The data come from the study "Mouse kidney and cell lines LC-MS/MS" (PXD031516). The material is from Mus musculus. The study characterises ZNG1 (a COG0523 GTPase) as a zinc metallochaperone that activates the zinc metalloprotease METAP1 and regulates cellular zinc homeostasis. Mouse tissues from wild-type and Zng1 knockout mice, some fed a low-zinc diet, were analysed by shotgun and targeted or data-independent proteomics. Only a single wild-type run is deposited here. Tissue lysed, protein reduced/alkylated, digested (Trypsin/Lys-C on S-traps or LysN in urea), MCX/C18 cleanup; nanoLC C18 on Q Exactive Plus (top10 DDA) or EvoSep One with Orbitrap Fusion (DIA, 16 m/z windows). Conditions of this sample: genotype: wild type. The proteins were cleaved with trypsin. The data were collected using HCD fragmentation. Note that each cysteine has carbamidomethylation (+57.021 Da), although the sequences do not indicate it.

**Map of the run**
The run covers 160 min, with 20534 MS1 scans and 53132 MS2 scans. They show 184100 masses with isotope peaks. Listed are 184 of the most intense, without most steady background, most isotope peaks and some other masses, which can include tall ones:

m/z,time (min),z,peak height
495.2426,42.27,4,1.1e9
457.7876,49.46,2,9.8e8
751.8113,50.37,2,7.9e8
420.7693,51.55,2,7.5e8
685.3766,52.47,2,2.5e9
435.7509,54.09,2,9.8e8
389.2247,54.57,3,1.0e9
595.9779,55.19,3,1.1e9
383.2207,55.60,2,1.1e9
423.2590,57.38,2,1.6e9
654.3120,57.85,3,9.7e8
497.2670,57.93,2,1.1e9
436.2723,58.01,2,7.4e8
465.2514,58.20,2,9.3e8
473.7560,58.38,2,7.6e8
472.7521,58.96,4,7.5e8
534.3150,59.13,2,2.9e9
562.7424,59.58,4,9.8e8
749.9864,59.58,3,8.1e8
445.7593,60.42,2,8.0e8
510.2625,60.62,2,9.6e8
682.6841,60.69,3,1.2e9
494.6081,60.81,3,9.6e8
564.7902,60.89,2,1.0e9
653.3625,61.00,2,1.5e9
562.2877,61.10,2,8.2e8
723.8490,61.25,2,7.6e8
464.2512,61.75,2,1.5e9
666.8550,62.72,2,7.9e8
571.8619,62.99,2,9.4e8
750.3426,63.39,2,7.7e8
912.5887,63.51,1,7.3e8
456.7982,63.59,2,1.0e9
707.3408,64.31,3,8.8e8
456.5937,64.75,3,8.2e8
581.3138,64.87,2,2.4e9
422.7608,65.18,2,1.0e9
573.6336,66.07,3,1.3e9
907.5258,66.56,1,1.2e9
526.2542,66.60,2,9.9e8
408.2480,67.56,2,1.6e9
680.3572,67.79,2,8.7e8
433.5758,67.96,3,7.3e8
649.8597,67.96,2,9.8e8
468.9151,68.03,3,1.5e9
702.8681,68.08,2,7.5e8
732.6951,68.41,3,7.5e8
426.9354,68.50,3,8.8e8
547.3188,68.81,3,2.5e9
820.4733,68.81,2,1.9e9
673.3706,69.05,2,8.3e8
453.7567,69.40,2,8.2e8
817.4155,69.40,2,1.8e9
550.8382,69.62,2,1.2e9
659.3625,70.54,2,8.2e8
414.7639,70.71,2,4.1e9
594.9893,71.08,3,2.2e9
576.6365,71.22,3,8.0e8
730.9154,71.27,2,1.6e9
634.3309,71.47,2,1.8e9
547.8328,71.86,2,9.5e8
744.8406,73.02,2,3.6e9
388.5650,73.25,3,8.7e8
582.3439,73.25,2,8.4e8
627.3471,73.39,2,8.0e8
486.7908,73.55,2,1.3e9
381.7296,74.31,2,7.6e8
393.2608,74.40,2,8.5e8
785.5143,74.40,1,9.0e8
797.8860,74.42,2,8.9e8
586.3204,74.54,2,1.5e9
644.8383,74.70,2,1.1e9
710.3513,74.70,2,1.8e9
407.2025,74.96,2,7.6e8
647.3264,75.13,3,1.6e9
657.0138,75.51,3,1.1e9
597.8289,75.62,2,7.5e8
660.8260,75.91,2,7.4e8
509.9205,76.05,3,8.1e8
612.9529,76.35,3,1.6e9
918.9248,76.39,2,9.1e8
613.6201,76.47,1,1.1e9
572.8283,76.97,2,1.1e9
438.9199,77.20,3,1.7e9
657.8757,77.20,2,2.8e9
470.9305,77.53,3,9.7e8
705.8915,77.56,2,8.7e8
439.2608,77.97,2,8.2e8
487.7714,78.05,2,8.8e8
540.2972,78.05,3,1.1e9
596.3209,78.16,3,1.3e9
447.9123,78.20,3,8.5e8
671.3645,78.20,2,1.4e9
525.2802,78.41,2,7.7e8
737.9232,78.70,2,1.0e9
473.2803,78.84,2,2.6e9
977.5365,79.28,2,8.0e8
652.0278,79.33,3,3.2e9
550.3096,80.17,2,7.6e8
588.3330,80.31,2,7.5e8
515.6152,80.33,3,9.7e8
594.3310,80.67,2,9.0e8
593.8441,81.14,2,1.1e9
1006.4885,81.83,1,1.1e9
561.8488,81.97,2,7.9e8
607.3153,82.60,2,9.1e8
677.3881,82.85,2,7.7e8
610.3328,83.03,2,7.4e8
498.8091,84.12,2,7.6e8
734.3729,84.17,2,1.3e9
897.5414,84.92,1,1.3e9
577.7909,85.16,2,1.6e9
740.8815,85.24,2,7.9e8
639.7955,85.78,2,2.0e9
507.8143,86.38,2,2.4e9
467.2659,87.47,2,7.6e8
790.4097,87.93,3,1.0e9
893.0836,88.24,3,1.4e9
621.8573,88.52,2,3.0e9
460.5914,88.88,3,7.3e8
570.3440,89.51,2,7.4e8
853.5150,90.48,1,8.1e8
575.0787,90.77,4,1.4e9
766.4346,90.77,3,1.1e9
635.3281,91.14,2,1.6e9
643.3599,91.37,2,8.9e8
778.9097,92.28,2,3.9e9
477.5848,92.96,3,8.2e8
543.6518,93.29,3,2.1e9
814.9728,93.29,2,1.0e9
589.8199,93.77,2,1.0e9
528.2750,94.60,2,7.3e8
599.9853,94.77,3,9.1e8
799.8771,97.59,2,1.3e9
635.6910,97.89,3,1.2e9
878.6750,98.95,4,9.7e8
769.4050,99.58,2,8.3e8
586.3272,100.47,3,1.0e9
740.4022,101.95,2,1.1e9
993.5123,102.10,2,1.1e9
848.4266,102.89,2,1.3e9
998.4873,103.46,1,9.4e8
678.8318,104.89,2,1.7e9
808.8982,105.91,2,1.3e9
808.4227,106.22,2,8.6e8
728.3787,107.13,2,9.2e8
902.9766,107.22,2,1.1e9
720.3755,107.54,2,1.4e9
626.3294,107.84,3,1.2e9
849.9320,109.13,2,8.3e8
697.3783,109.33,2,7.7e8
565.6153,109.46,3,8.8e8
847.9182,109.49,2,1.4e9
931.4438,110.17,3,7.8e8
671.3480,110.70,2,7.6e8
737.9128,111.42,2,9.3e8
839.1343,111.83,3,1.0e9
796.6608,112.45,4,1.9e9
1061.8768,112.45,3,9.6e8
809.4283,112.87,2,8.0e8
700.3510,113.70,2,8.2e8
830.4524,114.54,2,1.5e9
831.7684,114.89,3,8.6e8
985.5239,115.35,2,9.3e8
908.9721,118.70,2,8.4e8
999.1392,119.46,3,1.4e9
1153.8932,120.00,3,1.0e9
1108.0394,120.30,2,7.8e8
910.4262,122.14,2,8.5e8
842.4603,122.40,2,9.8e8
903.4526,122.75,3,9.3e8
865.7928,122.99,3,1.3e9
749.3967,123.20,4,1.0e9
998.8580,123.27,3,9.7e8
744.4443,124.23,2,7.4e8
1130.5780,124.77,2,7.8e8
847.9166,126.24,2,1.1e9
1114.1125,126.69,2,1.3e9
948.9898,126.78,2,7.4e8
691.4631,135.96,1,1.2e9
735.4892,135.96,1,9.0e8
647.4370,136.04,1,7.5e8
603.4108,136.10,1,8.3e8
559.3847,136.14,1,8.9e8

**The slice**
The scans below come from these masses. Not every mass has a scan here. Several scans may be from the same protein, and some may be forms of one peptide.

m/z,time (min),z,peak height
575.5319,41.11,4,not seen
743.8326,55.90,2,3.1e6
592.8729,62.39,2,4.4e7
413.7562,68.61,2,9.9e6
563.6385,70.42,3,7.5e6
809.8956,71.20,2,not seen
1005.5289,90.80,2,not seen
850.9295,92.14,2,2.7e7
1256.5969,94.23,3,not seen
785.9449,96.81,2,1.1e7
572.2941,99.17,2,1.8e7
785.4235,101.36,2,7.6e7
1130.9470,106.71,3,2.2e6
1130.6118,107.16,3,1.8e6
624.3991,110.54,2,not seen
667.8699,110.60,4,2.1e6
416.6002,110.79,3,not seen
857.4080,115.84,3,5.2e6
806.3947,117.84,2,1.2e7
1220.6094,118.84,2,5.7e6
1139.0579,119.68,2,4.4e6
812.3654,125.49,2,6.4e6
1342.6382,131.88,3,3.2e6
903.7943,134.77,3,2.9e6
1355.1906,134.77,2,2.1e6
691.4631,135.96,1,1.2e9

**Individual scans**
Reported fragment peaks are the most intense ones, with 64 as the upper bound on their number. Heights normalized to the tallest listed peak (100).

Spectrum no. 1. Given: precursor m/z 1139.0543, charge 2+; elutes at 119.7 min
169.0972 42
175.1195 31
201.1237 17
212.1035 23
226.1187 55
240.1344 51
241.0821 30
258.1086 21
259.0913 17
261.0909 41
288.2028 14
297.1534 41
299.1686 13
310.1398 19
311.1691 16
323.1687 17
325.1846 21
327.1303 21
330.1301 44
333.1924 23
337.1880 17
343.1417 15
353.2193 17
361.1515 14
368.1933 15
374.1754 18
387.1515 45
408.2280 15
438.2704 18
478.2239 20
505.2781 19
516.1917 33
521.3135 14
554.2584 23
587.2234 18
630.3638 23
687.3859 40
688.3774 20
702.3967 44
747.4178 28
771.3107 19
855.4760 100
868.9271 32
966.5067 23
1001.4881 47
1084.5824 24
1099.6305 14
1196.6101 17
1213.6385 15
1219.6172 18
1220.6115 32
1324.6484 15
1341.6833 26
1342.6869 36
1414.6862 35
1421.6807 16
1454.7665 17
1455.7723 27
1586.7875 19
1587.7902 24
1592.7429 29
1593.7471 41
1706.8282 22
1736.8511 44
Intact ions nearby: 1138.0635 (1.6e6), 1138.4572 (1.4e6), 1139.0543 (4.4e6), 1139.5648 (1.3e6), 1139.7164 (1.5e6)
Candidate sequences:
1. MELSCSLLEQ(deam)TQPAGPSLWK picked at isotope +1	85%
2. something else	15%
From: Nibrin (Nbn, Q9R207)
Assigned peaks: 226.1187 (int PAG); 261.0909 (b2); 333.1924 (y2); 374.1754 (b3); 630.3638 (y5); 687.3859 (y6); 855.4760 (y8); 966.5067 (y9-NH3); 1084.5824 (y10); 1196.6101 (y11-NH3); 1213.6385 (y11); 1324.6484 (y12-H2O)

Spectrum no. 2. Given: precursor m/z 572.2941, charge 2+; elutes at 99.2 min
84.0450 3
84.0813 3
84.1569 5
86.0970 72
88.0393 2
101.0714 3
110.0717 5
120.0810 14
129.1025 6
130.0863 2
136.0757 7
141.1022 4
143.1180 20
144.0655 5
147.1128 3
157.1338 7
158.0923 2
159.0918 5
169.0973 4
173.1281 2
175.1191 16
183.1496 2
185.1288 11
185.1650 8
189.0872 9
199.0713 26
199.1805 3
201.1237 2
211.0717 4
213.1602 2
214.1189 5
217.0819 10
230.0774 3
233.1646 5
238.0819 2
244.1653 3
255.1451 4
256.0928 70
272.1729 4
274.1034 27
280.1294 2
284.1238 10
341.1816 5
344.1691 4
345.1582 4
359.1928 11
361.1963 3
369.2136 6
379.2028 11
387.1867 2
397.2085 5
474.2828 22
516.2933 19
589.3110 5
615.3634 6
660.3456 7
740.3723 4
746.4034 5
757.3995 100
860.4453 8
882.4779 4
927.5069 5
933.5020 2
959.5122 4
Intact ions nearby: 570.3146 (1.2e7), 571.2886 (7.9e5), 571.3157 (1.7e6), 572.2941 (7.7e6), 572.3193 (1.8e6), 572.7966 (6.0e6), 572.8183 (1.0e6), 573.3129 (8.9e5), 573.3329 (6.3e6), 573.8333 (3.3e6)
Candidate sequences:
1. DTGIPADIWR	99%
From: Methionine--tRNA ligase, cytoplasmic (Mars1, Q68FL6)
Assigned peaks: 86.0970 (immonium L/I); 88.0393 (a1); 141.1022 (int PA-CO); 158.0923 (y1-NH3); 159.0918 (immonium W); 169.0973 (int PA); 175.1191 (y1); 189.0872 (a2); 199.0713 (b2-H2O); 217.0819 (b2); 256.0928 (b3-H2O); 274.1034 (b3); 284.1238 (int PAD); 344.1691 (y2-NH3); 359.1928 (a4); 361.1963 (y2); 369.2136 (int TGIP); 379.2028 (y6²⁺); 387.1867 (b4); 397.2085 (int IPAD); 474.2828 (y3); 589.3110 (y4); 660.3456 (y5); 740.3723 (y6-NH3); 757.3995 (y6); 927.5069 (y8)

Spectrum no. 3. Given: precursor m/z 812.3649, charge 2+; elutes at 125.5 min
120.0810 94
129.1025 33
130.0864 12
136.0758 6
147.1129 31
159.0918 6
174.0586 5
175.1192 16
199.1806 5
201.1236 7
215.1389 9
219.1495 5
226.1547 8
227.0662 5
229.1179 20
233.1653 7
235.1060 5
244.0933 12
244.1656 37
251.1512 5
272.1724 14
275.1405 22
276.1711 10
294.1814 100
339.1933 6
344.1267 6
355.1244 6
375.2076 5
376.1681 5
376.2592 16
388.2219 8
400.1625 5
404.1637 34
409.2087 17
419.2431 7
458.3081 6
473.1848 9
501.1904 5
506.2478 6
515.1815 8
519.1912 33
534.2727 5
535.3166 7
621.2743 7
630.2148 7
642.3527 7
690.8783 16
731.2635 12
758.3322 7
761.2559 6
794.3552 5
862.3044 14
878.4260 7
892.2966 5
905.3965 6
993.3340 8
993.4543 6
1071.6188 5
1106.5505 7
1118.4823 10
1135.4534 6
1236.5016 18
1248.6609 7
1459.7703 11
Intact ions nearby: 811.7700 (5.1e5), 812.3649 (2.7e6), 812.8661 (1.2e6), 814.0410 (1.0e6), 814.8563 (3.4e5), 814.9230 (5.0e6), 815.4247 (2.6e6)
Candidate sequences:
1. (fo)-VFITDDFHDMMPK	85%
2. something else	15%
From: Endoplasmin (Hsp90b1, P08113)
Assigned peaks: 120.0810 (immonium F); 129.1025 (y1-H2O); 130.0864 (y1-NH3); 147.1129 (y1); 226.1547 (y2-H2O); 244.1656 (y2); 275.1405 (b2); 375.2076 (y3); 388.2219 (b3); 400.1625 (int DFH); 506.2478 (y4); 621.2743 (y5); 758.3322 (y6); 905.3965 (y7); 1118.4823 (b9); 1135.4534 (y9); 1236.5016 (y10)

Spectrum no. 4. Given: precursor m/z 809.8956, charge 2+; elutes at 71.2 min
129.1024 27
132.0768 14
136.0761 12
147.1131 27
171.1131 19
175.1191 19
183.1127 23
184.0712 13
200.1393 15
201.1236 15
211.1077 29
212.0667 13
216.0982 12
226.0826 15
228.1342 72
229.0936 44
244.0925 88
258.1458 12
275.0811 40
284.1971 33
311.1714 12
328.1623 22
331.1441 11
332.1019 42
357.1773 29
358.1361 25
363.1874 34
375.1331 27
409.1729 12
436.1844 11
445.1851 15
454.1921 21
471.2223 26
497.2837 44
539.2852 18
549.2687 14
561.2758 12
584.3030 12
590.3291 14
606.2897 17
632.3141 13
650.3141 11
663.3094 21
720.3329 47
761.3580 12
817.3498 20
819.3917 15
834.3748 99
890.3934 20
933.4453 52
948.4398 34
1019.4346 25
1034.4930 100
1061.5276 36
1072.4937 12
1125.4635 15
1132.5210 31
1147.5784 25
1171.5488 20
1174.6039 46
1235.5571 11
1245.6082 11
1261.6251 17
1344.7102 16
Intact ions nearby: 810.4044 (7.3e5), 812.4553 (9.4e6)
Candidate sequences:
1. NCGILIENDQSISR	98%
From: Nibrin (Nbn, Q9R207)
Assigned peaks: 175.1191 (y1); 275.0811 (b2); 332.1019 (b3); 445.1851 (b4); 590.3291 (y5); 819.3917 (y7); 948.4398 (y8); 1061.5276 (y9); 1174.6039 (y10); 1344.7102 (y12)
Likely co-fragmented peptide: LNENLTVNGGGWSEK, 2+, precursor 809.40. Ions: 147.1131 (y1); 228.1342 (b2); 357.1773 (b3); 363.1874 (y3); 471.2223 (b4); 549.2687 (y4); 584.3030 (b5); 606.2897 (y5); 663.3094 (y6); 720.3329 (y7); 834.3748 (y8); 933.4453 (y9); 1034.4930 (y10); 1147.5784 (y11); 1261.6251 (y12)

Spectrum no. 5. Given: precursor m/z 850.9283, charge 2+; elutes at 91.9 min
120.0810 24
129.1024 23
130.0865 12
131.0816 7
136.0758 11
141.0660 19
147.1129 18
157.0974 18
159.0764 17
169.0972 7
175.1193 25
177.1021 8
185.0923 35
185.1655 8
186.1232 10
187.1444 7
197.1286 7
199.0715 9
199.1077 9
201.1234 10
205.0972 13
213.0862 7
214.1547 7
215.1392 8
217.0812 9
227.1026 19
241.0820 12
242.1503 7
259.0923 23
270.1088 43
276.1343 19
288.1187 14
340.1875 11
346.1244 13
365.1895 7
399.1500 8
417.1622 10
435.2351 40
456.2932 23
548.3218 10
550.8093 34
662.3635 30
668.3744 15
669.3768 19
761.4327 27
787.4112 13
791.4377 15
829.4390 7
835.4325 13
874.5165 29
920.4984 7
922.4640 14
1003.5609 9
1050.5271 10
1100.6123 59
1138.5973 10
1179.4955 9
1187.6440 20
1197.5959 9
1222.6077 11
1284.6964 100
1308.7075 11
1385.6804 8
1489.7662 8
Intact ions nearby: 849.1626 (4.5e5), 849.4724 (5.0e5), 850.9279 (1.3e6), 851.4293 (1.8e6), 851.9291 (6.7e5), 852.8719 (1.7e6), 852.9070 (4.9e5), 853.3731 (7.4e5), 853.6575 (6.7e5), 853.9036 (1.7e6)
Candidate sequences:
1. ASEEPSPELVNLPYR	99%
From: Chromatin assembly factor 1 subunit B (Chaf1b, Q9D0N7)
Assigned peaks: 131.0816 (a2); 136.0758 (immonium Y); 141.0660 (b2-H2O); 157.0974 (int PS-CO); 159.0764 (b2); 175.1193 (y1); 185.0923 (int PS); 199.0715 (int SE-H2O); 199.1077 (int EP-CO); 217.0812 (int SE); 227.1026 (int EP); 241.0820 (int EE-H2O); 259.0923 (int EE); 270.1088 (b3-H2O); 288.1187 (b3); 340.1875 (int PEL); 346.1244 (int SEE); 399.1500 (b4-H2O); 417.1622 (b4); 435.2351 (y3); 548.3218 (y4); 550.8093 (y9²⁺); 662.3635 (y5); 761.4327 (y6); 874.5165 (y7); 1003.5609 (y8); 1100.6123 (y9); 1187.6440 (y10); 1284.6964 (y11)

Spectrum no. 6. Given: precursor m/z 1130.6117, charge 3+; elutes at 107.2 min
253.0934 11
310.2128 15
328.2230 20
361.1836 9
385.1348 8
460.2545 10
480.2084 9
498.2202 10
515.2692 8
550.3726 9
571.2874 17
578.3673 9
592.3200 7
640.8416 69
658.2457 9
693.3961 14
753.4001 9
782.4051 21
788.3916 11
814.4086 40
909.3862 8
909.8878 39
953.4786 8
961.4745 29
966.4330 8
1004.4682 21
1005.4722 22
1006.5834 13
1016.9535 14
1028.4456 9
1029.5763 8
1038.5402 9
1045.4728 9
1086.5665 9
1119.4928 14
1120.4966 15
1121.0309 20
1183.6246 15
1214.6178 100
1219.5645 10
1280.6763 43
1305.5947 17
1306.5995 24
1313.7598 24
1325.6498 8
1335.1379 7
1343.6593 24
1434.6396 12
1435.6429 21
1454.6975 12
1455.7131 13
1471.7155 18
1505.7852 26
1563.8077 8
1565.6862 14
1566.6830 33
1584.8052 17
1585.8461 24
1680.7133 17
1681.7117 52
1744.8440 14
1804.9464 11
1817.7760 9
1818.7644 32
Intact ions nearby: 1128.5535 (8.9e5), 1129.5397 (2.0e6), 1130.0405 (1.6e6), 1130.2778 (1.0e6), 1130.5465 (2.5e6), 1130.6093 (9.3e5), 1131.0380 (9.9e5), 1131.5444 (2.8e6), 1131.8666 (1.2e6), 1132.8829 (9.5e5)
Candidate sequences:
1. KPGSALPLQNPPLPPTFQPGAPPGPPPAGGPPPSR picked at isotope +1	60%
2. something else	40%
From: Protein transport protein Sec24A (Sec24a, Q3U2P1), if the peptide is right
Assigned peaks: 361.1836 (y8-NH3²⁺); 571.2874 (int PPTFQ); 592.3200 (y13²⁺); 640.8416 (y14²⁺); 753.4001 (y17²⁺); 1006.5834 (b10); 1038.5402 (y22²⁺); 1086.5665 (y12); 1183.6246 (y13); 1280.6763 (y14); 1313.7598 (b13); 1505.7852 (y17)

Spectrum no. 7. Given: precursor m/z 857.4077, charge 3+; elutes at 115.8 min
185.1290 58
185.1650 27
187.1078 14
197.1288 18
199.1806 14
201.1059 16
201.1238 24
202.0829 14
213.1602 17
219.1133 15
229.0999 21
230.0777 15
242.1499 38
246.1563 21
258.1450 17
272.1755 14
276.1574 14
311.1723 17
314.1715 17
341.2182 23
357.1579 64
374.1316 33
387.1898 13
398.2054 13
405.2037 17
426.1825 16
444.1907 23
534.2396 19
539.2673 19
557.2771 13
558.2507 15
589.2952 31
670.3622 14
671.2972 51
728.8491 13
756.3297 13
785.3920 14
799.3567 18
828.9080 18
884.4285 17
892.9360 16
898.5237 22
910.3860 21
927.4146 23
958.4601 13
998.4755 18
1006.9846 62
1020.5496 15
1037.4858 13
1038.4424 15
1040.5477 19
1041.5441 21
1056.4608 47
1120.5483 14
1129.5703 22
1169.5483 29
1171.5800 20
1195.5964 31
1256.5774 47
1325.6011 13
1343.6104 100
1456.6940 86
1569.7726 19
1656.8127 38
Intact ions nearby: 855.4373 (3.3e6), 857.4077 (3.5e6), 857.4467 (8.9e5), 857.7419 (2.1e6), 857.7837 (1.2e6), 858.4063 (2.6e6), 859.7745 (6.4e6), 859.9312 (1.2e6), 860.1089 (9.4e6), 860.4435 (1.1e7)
Candidate sequences:
1. ALGSNDPMQSILSSLEQQHEEEK	99%
From: Kinesin family member 13B (Kif13b, A0A286YCV9)
Assigned peaks: 185.1290 (b2); 201.1059 (int PM-CO); 201.1238 (int SI); 202.0829 (int SN); 229.0999 (int PM); 230.0777 (int ND); 242.1499 (b3); 258.1450 (y2-H2O); 276.1574 (y2); 311.1723 (b4-H2O); 357.1579 (int PMQ); 374.1316 (int GSND); 387.1898 (y3-H2O); 405.2037 (y3); 444.1907 (int PMQS); 534.2396 (y4); 557.2771 (int PMQSI); 558.2507 (b6); 670.3622 (int PMQSIL); 671.2972 (y5); 728.8491 (y12²⁺); 785.3920 (y13²⁺); 799.3567 (y6); 828.9080 (y14²⁺); 884.4285 (y15-NH3²⁺); 892.9360 (y15²⁺); 910.3860 (y7-NH3); 927.4146 (y7); 958.4601 (y16²⁺); 998.4755 (y17-NH3²⁺); 1006.9846 (y17²⁺); 1038.4424 (y8-H2O); 1056.4608 (y8); 1169.5483 (y9); 1256.5774 (y10); 1325.6011 (y11-H2O); 1343.6104 (y11); 1456.6940 (y12); 1569.7726 (y13); 1656.8127 (y14)

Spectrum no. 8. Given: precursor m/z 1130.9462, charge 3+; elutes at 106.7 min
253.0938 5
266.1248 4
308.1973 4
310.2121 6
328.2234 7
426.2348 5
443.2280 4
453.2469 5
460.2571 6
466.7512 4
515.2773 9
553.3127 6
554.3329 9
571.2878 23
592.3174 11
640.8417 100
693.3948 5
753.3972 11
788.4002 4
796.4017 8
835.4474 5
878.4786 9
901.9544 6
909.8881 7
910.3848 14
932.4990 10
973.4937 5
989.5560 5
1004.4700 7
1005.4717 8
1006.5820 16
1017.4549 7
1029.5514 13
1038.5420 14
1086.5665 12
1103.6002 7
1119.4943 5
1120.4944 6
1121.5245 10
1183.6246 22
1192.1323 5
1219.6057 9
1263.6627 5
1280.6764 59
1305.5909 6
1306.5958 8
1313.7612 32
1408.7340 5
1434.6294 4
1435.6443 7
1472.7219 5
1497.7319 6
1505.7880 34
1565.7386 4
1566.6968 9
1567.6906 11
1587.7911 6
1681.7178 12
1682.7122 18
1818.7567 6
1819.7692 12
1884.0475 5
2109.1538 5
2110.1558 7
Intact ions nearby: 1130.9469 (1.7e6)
Candidate sequences:
1. KPGSALPLQNPPLPPTFQPGAPPGPPPAGGPPPSR picked at isotope +2	90%
From: Protein transport protein Sec24A (Sec24a, Q3U2P1)
Assigned peaks: 308.1973 (int PPL); 426.2348 (int PGSAL); 443.2280 (int PPTF); 453.2469 (int PLQN); 466.7512 (y10²⁺); 515.2773 (y11²⁺); 553.3127 (y5); 554.3329 (b6); 571.2878 (int PPTFQ); 592.3174 (y13²⁺); 640.8417 (y14²⁺); 753.3972 (y17²⁺); 835.4474 (y9); 932.4990 (y10); 989.5560 (b10-NH3); 1006.5820 (b10); 1029.5514 (y11); 1038.5420 (y22²⁺); 1086.5665 (y12); 1183.6246 (y13); 1192.1323 (y25²⁺); 1263.6627 (y14-NH3); 1280.6764 (y14); 1313.7612 (b13); 1408.7340 (y16); 1505.7880 (y17); 1884.0475 (b18); 2109.1538 (b21); 2110.1558 (b21 iso1)

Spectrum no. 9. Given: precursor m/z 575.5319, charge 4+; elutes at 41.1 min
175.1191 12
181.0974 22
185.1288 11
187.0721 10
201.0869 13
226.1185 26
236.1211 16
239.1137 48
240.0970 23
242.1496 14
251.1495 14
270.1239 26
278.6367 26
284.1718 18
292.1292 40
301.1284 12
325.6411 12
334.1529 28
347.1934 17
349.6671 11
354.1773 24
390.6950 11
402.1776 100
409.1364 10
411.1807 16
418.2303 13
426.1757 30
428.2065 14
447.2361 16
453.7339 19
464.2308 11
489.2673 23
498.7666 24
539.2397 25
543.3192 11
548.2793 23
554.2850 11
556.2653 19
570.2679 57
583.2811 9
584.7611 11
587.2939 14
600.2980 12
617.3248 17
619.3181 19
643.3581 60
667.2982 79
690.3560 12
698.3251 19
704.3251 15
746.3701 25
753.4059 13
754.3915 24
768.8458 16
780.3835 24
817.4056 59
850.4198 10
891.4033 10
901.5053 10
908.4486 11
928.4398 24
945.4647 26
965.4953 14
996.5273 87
Candidate sequences:
1. THYPAQQGEYQPQQPVYHK	90%
From: BAG family molecular chaperone regulator 3 (Bag3, Q9JLV1)
Assigned peaks: 239.1137 (b2); 284.1718 (y2); 349.6671 (b6²⁺); 354.1773 (int QPQ); 402.1776 (b3); 447.2361 (y3); 498.7666 (y8²⁺); 554.2850 (y9-NH3²⁺); 570.2679 (b5); 643.3581 (y5); 698.3251 (b6); 754.3915 (y6-NH3); 996.5273 (y8)

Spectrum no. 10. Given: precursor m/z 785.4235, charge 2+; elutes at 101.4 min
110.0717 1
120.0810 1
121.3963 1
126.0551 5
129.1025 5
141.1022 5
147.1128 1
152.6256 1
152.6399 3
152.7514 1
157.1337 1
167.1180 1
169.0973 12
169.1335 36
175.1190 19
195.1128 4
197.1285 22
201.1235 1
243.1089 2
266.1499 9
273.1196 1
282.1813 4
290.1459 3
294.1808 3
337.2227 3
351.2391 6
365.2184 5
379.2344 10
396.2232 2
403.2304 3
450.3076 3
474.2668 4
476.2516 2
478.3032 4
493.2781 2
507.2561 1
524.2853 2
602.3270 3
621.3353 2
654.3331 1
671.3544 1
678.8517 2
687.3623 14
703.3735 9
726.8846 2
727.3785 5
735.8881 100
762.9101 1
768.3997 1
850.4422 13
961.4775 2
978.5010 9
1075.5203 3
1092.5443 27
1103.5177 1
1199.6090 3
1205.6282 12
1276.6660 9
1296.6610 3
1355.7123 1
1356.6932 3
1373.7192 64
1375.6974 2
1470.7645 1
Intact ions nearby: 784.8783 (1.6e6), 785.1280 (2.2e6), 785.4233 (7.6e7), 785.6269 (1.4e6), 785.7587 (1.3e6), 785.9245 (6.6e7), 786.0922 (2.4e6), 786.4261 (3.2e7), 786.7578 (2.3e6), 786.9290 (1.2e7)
Candidate sequences:
1. VPPAINQFTQALDR	99%
From: Large ribosomal subunit protein eL8 (Rpl7a, P12970)
Assigned peaks: 120.0810 (immonium F); 141.1022 (int PA-CO); 167.1180 (int PP-CO); 169.0973 (int PA); 169.1335 (a2); 175.1190 (y1); 195.1128 (int PP); 197.1285 (b2); 243.1089 (int NQ); 266.1499 (int PPA); 273.1196 (y2-NH3); 282.1813 (int PAI); 290.1459 (y2); 294.1808 (b3); 337.2227 (a4); 365.2184 (b4); 379.2344 (int PPAI); 396.2232 (int PAIN); 403.2304 (y3); 450.3076 (a5); 474.2668 (y4); 478.3032 (b5); 493.2781 (int PPAIN); 524.2853 (int PAINQ); 602.3270 (y5); 621.3353 (int PPAINQ); 671.3544 (int PAINQF); 678.8517 (y12-NH3²⁺); 687.3623 (y12²⁺); 703.3735 (y6); 726.8846 (y13-H2O²⁺); 727.3785 (y13-NH3²⁺); 735.8881 (y13²⁺); 850.4422 (y7); 961.4775 (y8-NH3); 978.5010 (y8); 1075.5203 (y9-NH3); 1092.5443 (y9); 1205.6282 (y10); 1276.6660 (y11); 1355.7123 (y12-H2O); 1356.6932 (y12-NH3); 1373.7192 (y12); 1470.7645 (y13)

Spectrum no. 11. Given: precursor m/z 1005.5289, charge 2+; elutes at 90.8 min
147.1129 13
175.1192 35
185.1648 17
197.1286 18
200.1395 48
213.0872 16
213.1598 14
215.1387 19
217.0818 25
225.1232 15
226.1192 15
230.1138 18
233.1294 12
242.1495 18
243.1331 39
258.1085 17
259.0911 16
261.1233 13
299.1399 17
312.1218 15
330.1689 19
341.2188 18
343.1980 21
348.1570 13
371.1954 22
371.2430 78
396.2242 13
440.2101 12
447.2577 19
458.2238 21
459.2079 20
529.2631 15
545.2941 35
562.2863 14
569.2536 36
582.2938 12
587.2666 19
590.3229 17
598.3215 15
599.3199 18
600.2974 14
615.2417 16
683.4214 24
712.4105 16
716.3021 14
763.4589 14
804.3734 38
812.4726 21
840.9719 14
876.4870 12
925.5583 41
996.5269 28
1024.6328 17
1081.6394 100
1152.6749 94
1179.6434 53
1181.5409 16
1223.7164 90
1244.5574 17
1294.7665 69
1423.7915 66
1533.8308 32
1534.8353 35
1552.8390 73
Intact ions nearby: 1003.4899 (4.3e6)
Candidate sequences:
1. EEAKEEAAAGVLEQAIPVR	99%
From: Exosome complex component 10 (Exosc10, P56960)
Assigned peaks: 175.1192 (y1); 185.1648 (int VL-CO); 197.1286 (int PV); 200.1395 (int AK); 213.1598 (int VL); 215.1387 (int LE-CO); 225.1232 (int LE-H2O); 230.1138 (int EQ-CO); 243.1331 (int LE); 258.1085 (int EQ); 259.0911 (b2); 312.1218 (b3-H2O); 341.2188 (int AGVL); 371.1954 (int LEQ); 371.2430 (y3); 440.2101 (b4-H2O); 458.2238 (b4); 569.2536 (b5-H2O); 587.2666 (b5); 683.4214 (y6); 712.4105 (y14²⁺); 716.3021 (b6); 812.4726 (y7); 840.9719 (y16²⁺); 876.4870 (y17²⁺); 925.5583 (y8); 996.5269 (parent-H2O²⁺); 1024.6328 (y9); 1081.6394 (y10); 1152.6749 (y11); 1223.7164 (y12); 1294.7665 (y13); 1423.7915 (y14); 1534.8353 (y15-H2O); 1552.8390 (y15)

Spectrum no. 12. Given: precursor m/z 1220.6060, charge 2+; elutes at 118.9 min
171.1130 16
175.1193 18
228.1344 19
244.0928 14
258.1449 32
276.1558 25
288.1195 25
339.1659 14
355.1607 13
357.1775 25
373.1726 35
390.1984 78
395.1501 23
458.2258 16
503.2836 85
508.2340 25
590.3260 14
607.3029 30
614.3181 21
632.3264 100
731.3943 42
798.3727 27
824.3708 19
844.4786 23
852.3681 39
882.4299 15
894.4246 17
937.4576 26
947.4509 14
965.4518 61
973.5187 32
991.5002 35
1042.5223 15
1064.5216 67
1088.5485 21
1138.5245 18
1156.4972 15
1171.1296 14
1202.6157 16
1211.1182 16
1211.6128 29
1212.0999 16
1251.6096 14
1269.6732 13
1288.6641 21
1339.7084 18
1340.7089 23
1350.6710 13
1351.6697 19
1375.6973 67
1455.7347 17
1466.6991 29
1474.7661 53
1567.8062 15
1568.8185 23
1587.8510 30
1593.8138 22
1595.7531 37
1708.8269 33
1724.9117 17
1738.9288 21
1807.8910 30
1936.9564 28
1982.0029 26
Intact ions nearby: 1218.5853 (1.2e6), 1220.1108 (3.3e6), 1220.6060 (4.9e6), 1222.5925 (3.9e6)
Candidate sequences:
1. AVGETPCHLVSSLDELVELNEK picked at isotope +1	99%
From: Exosome complex component 10 (Exosc10, P56960)
Assigned peaks: 171.1130 (b2); 228.1344 (b3); 244.0928 (int NE); 258.1449 (y2-H2O); 276.1558 (y2); 288.1195 (int GET); 339.1659 (b4-H2O); 357.1775 (b4); 373.1726 (y3-NH3); 390.1984 (y3); 395.1501 (int PCH); 458.2258 (b5); 503.2836 (y4); 508.2340 (int PCHL); 607.3029 (int PCHLV); 614.3181 (y5-H2O); 632.3264 (y5); 731.3943 (y6); 798.3727 (b15²⁺); 824.3708 (a8); 844.4786 (y7); 852.3681 (b8); 937.4576 (a9); 947.4509 (b9-H2O); 965.4518 (b9); 973.5187 (y8); 991.5002 (y17²⁺); 1064.5216 (b10); 1088.5485 (y9); 1288.6641 (y11); 1351.6697 (b13); 1375.6973 (y12); 1466.6991 (b14); 1474.7661 (y13); 1587.8510 (y14); 1595.7531 (b15); 1708.8269 (b16); 1724.9117 (y15); 1807.8910 (b17); 1982.0029 (y17)

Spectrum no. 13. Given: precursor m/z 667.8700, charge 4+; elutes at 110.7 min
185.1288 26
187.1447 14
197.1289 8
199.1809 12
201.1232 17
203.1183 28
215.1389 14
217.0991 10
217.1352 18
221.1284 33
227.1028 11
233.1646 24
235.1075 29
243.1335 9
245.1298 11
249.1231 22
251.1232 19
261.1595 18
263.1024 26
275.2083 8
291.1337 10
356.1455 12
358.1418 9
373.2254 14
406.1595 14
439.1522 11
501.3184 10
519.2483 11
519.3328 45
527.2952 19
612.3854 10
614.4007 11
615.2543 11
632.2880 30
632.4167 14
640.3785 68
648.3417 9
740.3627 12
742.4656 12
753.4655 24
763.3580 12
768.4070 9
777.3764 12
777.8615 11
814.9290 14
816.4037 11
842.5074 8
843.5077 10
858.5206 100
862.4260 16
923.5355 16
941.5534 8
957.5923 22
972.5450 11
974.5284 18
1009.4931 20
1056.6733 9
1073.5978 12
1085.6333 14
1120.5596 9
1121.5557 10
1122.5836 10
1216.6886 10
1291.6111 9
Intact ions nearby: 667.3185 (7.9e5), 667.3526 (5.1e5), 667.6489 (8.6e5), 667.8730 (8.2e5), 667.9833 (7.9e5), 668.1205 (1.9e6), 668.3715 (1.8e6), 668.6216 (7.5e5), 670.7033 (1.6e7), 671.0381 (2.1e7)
Candidate sequences:
1. GRAELLISTVGPEECVVPFLTRPK	90%
From: Methionine--tRNA ligase, cytoplasmic (Mars1, Q68FL6)
Assigned peaks: 356.1455 (int PEE); 501.3184 (y4); 527.2952 (b5); 612.3854 (a6); 614.4007 (y5); 640.3785 (b6); 753.4655 (b7); 814.9290 (y14²⁺); 858.5206 (y7); 923.5355 (b9-H2O); 941.5534 (b9); 957.5923 (y8); 1056.6733 (y9); 1216.6886 (y10)

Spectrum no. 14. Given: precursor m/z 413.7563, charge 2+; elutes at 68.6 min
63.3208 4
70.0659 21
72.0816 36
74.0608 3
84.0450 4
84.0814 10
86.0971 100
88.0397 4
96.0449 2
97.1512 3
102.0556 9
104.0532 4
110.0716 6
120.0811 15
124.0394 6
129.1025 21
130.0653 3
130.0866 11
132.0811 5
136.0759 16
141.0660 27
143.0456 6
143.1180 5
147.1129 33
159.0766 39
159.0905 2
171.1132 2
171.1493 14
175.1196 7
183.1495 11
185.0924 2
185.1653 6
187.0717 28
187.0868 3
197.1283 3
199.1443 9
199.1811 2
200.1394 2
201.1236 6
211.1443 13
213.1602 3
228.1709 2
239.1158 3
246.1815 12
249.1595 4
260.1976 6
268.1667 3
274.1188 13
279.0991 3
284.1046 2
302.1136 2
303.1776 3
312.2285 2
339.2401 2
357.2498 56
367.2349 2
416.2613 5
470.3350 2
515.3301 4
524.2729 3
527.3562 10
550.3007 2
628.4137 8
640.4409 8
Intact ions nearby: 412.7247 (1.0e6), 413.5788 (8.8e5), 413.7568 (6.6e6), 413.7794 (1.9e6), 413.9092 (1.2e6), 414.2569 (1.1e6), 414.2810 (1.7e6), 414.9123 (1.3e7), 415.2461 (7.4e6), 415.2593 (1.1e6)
Candidate sequences:
1. GELGIPLK	99%
From: Chromatin assembly factor 1 subunit B (Chaf1b, Q9D0N7)
Assigned peaks: 70.0659 (immonium P); 84.0450 (immonium E-H2O); 84.0814 (immonium K-NH3); 86.0971 (immonium L/I); 102.0556 (immonium E); 129.1025 (y1-H2O); 130.0866 (y1-NH3); 143.1180 (int LG-CO); 147.1129 (y1); 159.0766 (a2); 171.1132 (int LG); 183.1495 (int IP-CO); 187.0717 (b2); 211.1443 (int IP); 260.1976 (y2); 268.1667 (int GIP); 339.2401 (y3-H2O); 357.2498 (y3); 470.3350 (y4); 527.3562 (y5); 640.4409 (y6)

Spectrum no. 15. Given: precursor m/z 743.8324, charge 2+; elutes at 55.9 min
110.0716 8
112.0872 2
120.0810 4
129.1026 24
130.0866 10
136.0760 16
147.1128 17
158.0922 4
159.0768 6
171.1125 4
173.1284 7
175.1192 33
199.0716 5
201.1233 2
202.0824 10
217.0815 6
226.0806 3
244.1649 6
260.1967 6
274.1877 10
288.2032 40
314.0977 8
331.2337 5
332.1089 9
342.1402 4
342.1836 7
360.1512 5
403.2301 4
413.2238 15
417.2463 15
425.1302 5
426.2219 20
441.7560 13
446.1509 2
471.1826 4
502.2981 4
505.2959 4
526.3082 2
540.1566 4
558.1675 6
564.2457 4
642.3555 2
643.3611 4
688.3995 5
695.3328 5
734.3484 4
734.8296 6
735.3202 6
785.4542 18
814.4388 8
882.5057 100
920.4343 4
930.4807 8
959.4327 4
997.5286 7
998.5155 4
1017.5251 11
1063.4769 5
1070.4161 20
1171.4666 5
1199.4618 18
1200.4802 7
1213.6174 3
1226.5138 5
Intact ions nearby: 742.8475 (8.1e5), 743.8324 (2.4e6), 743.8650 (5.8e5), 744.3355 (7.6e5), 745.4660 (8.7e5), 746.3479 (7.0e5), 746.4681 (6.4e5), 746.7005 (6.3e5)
Candidate sequences:
1. (fo)-TNYNDRYDEIR	90%
From: Large ribosomal subunit protein eL8 (Rpl7a, P12970)
Assigned peaks: 112.0872 (immonium R-NH3); 136.0760 (immonium Y); 158.0922 (y1-NH3); 175.1192 (y1); 226.0806 (b2-H2O); 288.2032 (y2); 417.2463 (y3); 426.2219 (y6²⁺); 564.2457 (int RYDE); 695.3328 (y5); 734.8296 (parent-H2O²⁺); 735.3202 (parent-NH3²⁺); 1063.4769 (y8-NH3); 1070.4161 (b8); 1171.4666 (a9); 1199.4618 (b9)

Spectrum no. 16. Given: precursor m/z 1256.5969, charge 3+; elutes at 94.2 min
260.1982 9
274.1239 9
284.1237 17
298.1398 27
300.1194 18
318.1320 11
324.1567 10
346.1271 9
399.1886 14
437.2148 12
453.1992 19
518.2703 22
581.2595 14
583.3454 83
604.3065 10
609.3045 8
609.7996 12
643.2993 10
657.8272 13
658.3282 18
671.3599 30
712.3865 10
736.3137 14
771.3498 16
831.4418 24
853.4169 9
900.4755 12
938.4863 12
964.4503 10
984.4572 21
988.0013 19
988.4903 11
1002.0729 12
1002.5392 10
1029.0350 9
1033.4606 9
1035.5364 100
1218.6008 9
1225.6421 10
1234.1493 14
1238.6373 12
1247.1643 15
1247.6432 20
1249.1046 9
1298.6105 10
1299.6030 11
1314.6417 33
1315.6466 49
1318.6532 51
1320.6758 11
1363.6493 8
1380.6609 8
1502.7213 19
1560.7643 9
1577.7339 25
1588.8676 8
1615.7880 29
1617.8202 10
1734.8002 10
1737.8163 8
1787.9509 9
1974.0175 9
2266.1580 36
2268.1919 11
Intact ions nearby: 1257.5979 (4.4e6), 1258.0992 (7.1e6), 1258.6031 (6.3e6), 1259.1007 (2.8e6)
Candidate sequences:
1. TDTVPNPQPNSGTAPSTEEVQPEAPGEPPEEPPELK picked at isotope +2	90%
From: Chromatin assembly factor 1 subunit B (Chaf1b, Q9D0N7)
Assigned peaks: 260.1982 (y2); 284.1237 (int PGE); 298.1398 (int PEA); 300.1194 (b3-H2O); 318.1320 (b3); 324.1567 (int EPP); 399.1886 (b4-H2O); 437.2148 (int PNPQ); 453.1992 (int EPPE); 518.2703 (y9²⁺); 581.2595 (int PEAPGE); 583.3454 (y5); 643.2993 (int PSTEEV); 712.3865 (y6); 853.4169 (b8); 938.4863 (y8); 1035.5364 (y9); 1299.6030 (y25-NH3²⁺); 1318.6532 (y12); 1380.6609 (b14); 1560.7643 (y30-H2O²⁺); 1615.7880 (y15)

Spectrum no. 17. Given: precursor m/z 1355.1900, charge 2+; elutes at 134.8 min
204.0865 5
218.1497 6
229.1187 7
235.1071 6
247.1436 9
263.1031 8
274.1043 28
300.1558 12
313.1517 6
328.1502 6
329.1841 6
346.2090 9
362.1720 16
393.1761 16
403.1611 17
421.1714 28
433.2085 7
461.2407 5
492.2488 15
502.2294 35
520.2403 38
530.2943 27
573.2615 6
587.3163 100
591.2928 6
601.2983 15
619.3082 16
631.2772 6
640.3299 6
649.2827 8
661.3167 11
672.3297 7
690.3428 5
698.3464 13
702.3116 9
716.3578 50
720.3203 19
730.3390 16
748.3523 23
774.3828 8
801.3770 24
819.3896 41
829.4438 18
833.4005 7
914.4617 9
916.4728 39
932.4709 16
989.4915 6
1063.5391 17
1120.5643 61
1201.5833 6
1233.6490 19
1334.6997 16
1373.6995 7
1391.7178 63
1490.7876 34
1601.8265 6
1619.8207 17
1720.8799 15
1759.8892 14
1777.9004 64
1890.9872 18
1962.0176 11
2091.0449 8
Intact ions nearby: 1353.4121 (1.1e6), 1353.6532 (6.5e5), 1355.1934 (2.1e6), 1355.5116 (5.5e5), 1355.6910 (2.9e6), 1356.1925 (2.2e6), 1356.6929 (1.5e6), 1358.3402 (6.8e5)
Candidate sequences:
1. SADFVVEAIGTEVGTLGFSIEGPSQAK	99%
From: Filamin-C (Flnc, Q8VHX6)
Assigned peaks: 218.1497 (y2); 229.1187 (int VE); 235.1071 (int FS); 247.1436 (int FV); 263.1031 (int DF); 274.1043 (b3); 300.1558 (int VEA); 313.1517 (int PSQ); 329.1841 (y3-NH3); 346.2090 (y3); 362.1720 (int DFV); 393.1761 (a4); 403.1611 (b4-H2O); 421.1714 (b4); 433.2085 (int ADFV); 461.2407 (int DFVV); 492.2488 (a5); 502.2294 (b5-H2O); 520.2403 (b5); 530.2943 (y5); 587.3163 (y6); 601.2983 (b6-H2O); 619.3082 (b6); 698.3464 (y7-H2O); 716.3578 (y7); 730.3390 (b7-H2O); 748.3523 (b7); 801.3770 (b8-H2O); 819.3896 (b8); 829.4438 (y8); 914.4617 (b9-H2O); 916.4728 (y9); 932.4709 (b9); 989.4915 (b10); 1063.5391 (y10); 1120.5643 (y11); 1201.5833 (b12-H2O); 1233.6490 (y12); 1334.6997 (y13); 1373.6995 (y14-H2O); 1391.7178 (y14); 1490.7876 (y15); 1601.8265 (y16-H2O); 1619.8207 (y16); 1720.8799 (y17); 1759.8892 (y18-H2O); 1777.9004 (y18); 1890.9872 (y19); 1962.0176 (y20); 2091.0449 (y21)

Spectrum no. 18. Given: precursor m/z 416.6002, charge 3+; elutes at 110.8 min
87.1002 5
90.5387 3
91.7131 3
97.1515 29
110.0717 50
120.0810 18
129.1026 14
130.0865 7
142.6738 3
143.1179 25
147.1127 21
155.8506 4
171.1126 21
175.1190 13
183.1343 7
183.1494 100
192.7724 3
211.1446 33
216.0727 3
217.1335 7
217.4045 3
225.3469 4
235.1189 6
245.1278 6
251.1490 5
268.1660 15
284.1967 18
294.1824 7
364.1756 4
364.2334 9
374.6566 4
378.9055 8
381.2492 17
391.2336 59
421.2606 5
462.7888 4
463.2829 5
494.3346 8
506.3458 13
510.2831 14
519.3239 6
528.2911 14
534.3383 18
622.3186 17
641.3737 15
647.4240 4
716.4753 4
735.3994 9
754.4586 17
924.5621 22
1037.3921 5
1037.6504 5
Candidate sequences:
1. LPLGLLLHPFK	99%
From: Protein transport protein Sec24A (Sec24a, Q3U2P1)
Assigned peaks: 110.0717 (immonium H); 120.0810 (immonium F); 129.1026 (y1-H2O); 130.0865 (y1-NH3); 143.1179 (int LG-CO); 147.1127 (y1); 171.1126 (int LG); 183.1494 (a2); 211.1446 (b2); 217.1335 (int PF-CO); 235.1189 (int HP); 245.1278 (int PF); 251.1490 (int LH); 268.1660 (int PLG); 284.1967 (int LGL); 294.1824 (y2); 364.2334 (int LLH); 378.9055 (y10³⁺); 381.2492 (b4); 391.2336 (y3); 462.7888 (y8²⁺); 494.3346 (b5); 510.2831 (y4-H2O); 519.3239 (y9²⁺); 528.2911 (y4); 641.3737 (y5); 754.4586 (y6); 924.5621 (y8); 1037.6504 (y9)

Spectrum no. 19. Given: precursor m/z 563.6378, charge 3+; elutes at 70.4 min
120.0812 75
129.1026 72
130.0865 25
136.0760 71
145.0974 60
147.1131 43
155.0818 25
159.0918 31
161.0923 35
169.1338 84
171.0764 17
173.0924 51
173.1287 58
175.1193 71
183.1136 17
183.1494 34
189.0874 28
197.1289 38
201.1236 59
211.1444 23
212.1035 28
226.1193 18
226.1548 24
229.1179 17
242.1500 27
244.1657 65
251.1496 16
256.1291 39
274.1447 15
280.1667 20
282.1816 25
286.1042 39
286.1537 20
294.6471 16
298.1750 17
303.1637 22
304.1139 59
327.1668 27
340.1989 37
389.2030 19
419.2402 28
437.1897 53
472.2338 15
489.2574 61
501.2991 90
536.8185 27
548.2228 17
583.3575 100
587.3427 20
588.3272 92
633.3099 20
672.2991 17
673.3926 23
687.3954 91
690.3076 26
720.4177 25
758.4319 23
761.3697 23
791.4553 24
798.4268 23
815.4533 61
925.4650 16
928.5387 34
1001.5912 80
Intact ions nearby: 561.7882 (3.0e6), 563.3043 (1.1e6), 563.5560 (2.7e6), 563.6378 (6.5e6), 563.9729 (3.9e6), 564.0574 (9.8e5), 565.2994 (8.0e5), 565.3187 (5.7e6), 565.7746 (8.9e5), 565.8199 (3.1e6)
Candidate sequences:
1. GNHQPVQLQVVWQR	99%
From: Exosome complex component 10 (Exosc10, P56960)
Assigned peaks: 159.0918 (immonium W); 175.1193 (y1); 286.1537 (y2-NH3); 437.1897 (b4); 472.2338 (y3-NH3); 489.2574 (y3); 588.3272 (y4); 633.3099 (b6); 687.3954 (y5); 761.3697 (b7); 798.4268 (y6-NH3); 815.4533 (y6); 928.5387 (y7)
Likely co-fragmented peptide: TSDIFGSPVTATAPLAHPNKPK, 4+, precursor 563.05. Ions: 147.1131 (y1); 189.0874 (b2); 244.1657 (y2); 304.1139 (b3); 583.3575 (y5); 720.4177 (y6); 791.4553 (y7); 1001.5912 (y9)

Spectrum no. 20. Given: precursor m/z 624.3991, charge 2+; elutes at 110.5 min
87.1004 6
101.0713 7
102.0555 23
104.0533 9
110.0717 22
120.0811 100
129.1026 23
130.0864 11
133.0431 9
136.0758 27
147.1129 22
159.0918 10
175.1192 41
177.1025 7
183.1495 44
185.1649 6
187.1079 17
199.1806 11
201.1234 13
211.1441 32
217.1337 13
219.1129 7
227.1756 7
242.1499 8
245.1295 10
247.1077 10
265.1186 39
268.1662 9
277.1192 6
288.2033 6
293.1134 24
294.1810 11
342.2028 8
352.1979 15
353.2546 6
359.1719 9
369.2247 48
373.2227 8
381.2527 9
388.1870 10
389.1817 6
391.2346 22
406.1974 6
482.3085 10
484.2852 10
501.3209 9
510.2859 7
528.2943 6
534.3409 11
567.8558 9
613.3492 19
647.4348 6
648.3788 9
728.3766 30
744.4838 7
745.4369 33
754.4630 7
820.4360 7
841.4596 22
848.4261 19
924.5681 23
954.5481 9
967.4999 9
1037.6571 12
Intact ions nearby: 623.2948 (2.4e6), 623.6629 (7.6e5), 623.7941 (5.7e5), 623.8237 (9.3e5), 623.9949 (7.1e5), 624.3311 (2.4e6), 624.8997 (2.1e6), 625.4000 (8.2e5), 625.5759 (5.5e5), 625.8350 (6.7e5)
The same neutral mass as scan 18, in a different charge state and at about the same time. Shared peaks include that scan's b4, y1, y2, y3, y4, y6, y8 and y9.
Candidate sequences:
1. LPLGLLLHPFK	99%
From: Protein transport protein Sec24A (Sec24a, Q3U2P1)
Assigned peaks: 110.0717 (immonium H); 120.0811 (immonium F); 129.1026 (y1-H2O); 130.0864 (y1-NH3); 147.1129 (y1); 183.1495 (a2); 211.1441 (b2); 268.1662 (int PLG); 294.1810 (y2); 353.2546 (a4); 369.2247 (y6-NH3²⁺); 373.2227 (y3-H2O); 381.2527 (b4); 391.2346 (y3); 510.2859 (y4-H2O); 528.2943 (y4); 567.8558 (y10²⁺); 754.4630 (y6); 924.5681 (y8); 1037.6571 (y9)
Likely co-fragmented peptide: EYLLDMIPPR, 2+, precursor 623.83. Ions: 175.1192 (y1); 293.1134 (b2); 406.1974 (b3); 482.3085 (y4); 613.3492 (y5); 728.3766 (y6); 841.4596 (y7); 954.5481 (y8)

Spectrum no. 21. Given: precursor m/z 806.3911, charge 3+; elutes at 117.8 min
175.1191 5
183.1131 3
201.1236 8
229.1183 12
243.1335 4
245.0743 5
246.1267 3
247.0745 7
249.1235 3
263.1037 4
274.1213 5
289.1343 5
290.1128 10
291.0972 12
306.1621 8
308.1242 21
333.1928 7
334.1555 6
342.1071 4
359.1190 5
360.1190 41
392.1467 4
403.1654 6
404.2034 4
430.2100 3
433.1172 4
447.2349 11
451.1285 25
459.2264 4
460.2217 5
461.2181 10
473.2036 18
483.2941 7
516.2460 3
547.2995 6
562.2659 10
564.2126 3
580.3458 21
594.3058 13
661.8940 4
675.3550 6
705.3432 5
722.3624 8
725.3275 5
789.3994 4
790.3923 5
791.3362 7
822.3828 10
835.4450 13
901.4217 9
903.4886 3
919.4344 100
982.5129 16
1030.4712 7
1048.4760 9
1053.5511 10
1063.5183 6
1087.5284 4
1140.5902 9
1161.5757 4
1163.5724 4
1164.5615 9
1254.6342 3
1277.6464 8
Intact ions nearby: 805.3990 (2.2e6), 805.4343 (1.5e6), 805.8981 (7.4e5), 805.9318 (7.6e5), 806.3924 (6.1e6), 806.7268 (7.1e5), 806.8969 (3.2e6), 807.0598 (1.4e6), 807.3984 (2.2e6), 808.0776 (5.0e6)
Candidate sequences:
1. MDFEDLGLVDWEHHLPPPAAK	60%
2. something else	40%
From: E3 ubiquitin-protein ligase RNF181 (Rnf181, Q9CY62), if the peptide is right
Assigned peaks: 201.1236 (y2-NH3); 247.0745 (b2); 483.2941 (y5); 580.3458 (y6)
Likely co-fragmented peptide: LDENSAFLQFNWK, 2+, precursor 806.39. Ions: 229.1183 (b2); 333.1928 (y2); 447.2349 (y3); 594.3058 (y4); 722.3624 (y5); 835.4450 (y6); 982.5129 (y7); 1053.5511 (y8); 1140.5902 (y9); 1254.6342 (y10)

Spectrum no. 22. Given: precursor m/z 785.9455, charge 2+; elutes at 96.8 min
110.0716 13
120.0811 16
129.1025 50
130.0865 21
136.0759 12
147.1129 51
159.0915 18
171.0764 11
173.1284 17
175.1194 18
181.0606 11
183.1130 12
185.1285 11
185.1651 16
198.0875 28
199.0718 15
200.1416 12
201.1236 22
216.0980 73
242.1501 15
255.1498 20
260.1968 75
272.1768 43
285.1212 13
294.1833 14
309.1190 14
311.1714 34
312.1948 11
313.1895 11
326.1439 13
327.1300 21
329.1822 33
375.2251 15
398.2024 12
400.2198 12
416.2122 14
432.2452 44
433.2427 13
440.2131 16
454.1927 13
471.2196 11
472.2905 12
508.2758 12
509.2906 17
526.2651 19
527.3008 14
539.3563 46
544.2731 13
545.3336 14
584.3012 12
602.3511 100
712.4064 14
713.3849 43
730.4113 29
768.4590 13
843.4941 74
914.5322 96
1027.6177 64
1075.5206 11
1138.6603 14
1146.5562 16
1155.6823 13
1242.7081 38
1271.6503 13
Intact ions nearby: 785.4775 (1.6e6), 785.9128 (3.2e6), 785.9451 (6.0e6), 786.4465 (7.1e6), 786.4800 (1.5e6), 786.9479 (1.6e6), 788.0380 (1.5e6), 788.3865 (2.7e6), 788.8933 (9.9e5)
Candidate sequences:
1. LSQSQLALQGLGDLK	99%
From: Histidine--tRNA ligase, mitochondrial (Hars2, Q99KK9)
Assigned peaks: 129.1025 (y1-H2O); 130.0865 (y1-NH3); 147.1129 (y1); 173.1284 (a2); 183.1130 (b2-H2O); 185.1285 (int LA); 198.0875 (int SQ-H2O); 201.1236 (b2); 216.0980 (int SQ); 242.1501 (int QL); 260.1968 (y2); 311.1714 (b3-H2O); 313.1895 (int QLA); 329.1822 (b3); 375.2251 (y3); 398.2024 (b4-H2O); 400.2198 (int SQLA); 416.2122 (b4); 432.2452 (y4); 526.2651 (b5-H2O); 544.2731 (b5); 545.3336 (y5); 602.3511 (y6); 712.4064 (y7-H2O); 713.3849 (y7-NH3); 730.4113 (y7); 843.4941 (y8); 914.5322 (y9); 1027.6177 (y10); 1155.6823 (y11); 1242.7081 (y12)

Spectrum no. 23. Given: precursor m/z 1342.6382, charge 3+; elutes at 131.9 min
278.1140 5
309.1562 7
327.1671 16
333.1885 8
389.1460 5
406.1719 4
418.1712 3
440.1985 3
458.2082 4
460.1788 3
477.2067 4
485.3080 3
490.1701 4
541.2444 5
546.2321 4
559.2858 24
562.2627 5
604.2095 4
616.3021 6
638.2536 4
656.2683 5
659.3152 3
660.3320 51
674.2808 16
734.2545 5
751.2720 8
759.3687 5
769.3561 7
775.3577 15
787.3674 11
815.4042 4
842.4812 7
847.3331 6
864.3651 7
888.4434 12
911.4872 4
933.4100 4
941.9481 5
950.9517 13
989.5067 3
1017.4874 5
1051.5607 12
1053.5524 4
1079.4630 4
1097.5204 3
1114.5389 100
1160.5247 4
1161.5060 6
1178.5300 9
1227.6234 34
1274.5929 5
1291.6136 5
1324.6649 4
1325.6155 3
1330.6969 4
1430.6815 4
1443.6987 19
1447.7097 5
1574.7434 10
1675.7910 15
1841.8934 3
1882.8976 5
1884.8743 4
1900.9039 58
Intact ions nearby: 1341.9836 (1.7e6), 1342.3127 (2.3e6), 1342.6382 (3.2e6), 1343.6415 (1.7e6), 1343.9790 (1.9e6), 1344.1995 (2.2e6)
Candidate sequences:
1. NCSQNFLSQVLGVQN(deam)YASIPQTMTDLPELDTPESAR picked at isotope +1	55%
2. NCSQNFLSQVLGVQNYASIPQTMTDLPELDTPESAR picked at isotope +2	20%
3. NCSQNFLSQVLGVQ(deam)NYASIPQTMTDLPELDTPESAR picked at isotope +1	15%
From: Protein transport protein Sec24A (Sec24a, Q3U2P1)
Assigned peaks (top candidate): 309.1562 (int PQT-H2O); 327.1671 (int PQT); 333.1885 (y3); 458.2082 (int PQTM); 477.2067 (int SQNF); 490.1701 (b4); 559.2858 (y5); 604.2095 (b5); 660.3320 (y6); 674.2808 (int PQTMTD); 734.2545 (b6-NH3); 775.3577 (y7); 847.3331 (b7-NH3); 864.3651 (b7); 888.4434 (y8); 941.9481 (y17-H2O²⁺); 950.9517 (y17²⁺); 1017.4874 (y9); 1079.4630 (b9); 1097.5204 (y10-NH3); 1114.5389 (y10); 1160.5247 (b10-H2O); 1161.5060 (b10-NH3); 1178.5300 (b10); 1227.6234 (y11); 1274.5929 (b11-NH3); 1291.6136 (b11); 1325.6155 (y12-NH3); 1430.6815 (b13-NH3); 1443.6987 (y13); 1447.7097 (b13); 1574.7434 (y14); 1675.7910 (y15); 1882.8976 (y17-H2O); 1900.9039 (y17)

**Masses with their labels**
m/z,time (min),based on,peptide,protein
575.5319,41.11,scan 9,THYPAQQGEYQPQQPVYHK,Bag3
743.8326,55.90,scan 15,(fo)-TNYNDRYDEIR,Rpl7a
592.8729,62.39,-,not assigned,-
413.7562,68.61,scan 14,GELGIPLK,Chaf1b
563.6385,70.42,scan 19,GNHQPVQLQVVWQR,Exosc10
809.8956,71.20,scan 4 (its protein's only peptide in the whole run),NCGILIENDQSISR,Nbn (rests on one peptide)
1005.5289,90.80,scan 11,EEAKEEAAAGVLEQAIPVR,Exosc10
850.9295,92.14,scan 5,ASEEPSPELVNLPYR,Chaf1b
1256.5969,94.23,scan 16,TDTVPNPQPNSGTAPSTEEVQPEAPGEPPEEPPELK picked at isotope +2,Chaf1b
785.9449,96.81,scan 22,LSQSQLALQGLGDLK,Hars2
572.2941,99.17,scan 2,DTGIPADIWR,Mars1
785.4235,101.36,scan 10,VPPAINQFTQALDR,Rpl7a
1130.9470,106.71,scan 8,KPGSALPLQNPPLPPTFQPGAPPGPPPAGGPPPSR picked at isotope +2,Sec24a
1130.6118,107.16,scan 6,KPGSALPLQNPPLPPTFQPGAPPGPPPAGGPPPSR picked at isotope +1 (uncertain),"Sec24a, if the peptide is right"
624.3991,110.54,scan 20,LPLGLLLHPFK,Sec24a
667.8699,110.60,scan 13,GRAELLISTVGPEECVVPFLTRPK,Mars1
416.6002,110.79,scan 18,LPLGLLLHPFK,Sec24a
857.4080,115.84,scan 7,ALGSNDPMQSILSSLEQQHEEEK,Kif13b
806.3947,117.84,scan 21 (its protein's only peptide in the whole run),MDFEDLGLVDWEHHLPPPAAK (uncertain),"Rnf181, if the peptide is right (rests on one peptide)"
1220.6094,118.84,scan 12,AVGETPCHLVSSLDELVELNEK picked at isotope +1,Exosc10
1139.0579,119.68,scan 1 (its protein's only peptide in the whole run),MELSCSLLEQ(deam)TQPAGPSLWK picked at isotope +1,Nbn (rests on one peptide)
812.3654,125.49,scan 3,(fo)-VFITDDFHDMMPK,Hsp90b1
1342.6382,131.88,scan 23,NCSQNFLSQVLGVQN(deam)YASIPQTMTDLPELDTPESAR picked at isotope +1 (uncertain),Sec24a
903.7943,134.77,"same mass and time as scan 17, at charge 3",SADFVVEAIGTEVGTLGFSIEGPSQAK,Flnc
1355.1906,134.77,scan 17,SADFVVEAIGTEVGTLGFSIEGPSQAK,Flnc
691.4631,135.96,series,"probably a PEG-type polymer or detergent, in a series 44.026 Da apart in neutral mass",-

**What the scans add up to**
- Scans 1 and 4: 2 peptides of Nibrin (Nbn, Q9R207). These scans cover residues 30-43 and 483-502 of its 751 residues.
- Scans 2 and 13: 2 peptides of Methionine--tRNA ligase, cytoplasmic (Mars1, Q68FL6). These scans cover residues 24-47 and 611-620 of its 902 residues.
- Scans 5, 14 and 16: 3 peptides of Chromatin assembly factor 1 subunit B (Chaf1b, Q9D0N7). These scans cover residues 309-323, 385-392 and 514-549 of its 572 residues.
- Scans 8, 18, 20 and 23: 3 peptides of Protein transport protein Sec24A (Sec24a, Q3U2P1). These scans cover residues 186-220, 402-412 and 996-1031 of its 1090 residues. Scan 6 may belong here too.
- Scans 10 and 15: 2 peptides of Large ribosomal subunit protein eL8 (Rpl7a, P12970). These scans cover residues 76-89 and 224-234 of its 266 residues.
- Scans 11, 12 and 19: 3 peptides of Exosome complex component 10 (Exosc10, P56960). These scans cover residues 282-303, 459-472 and 752-770 of its 887 residues.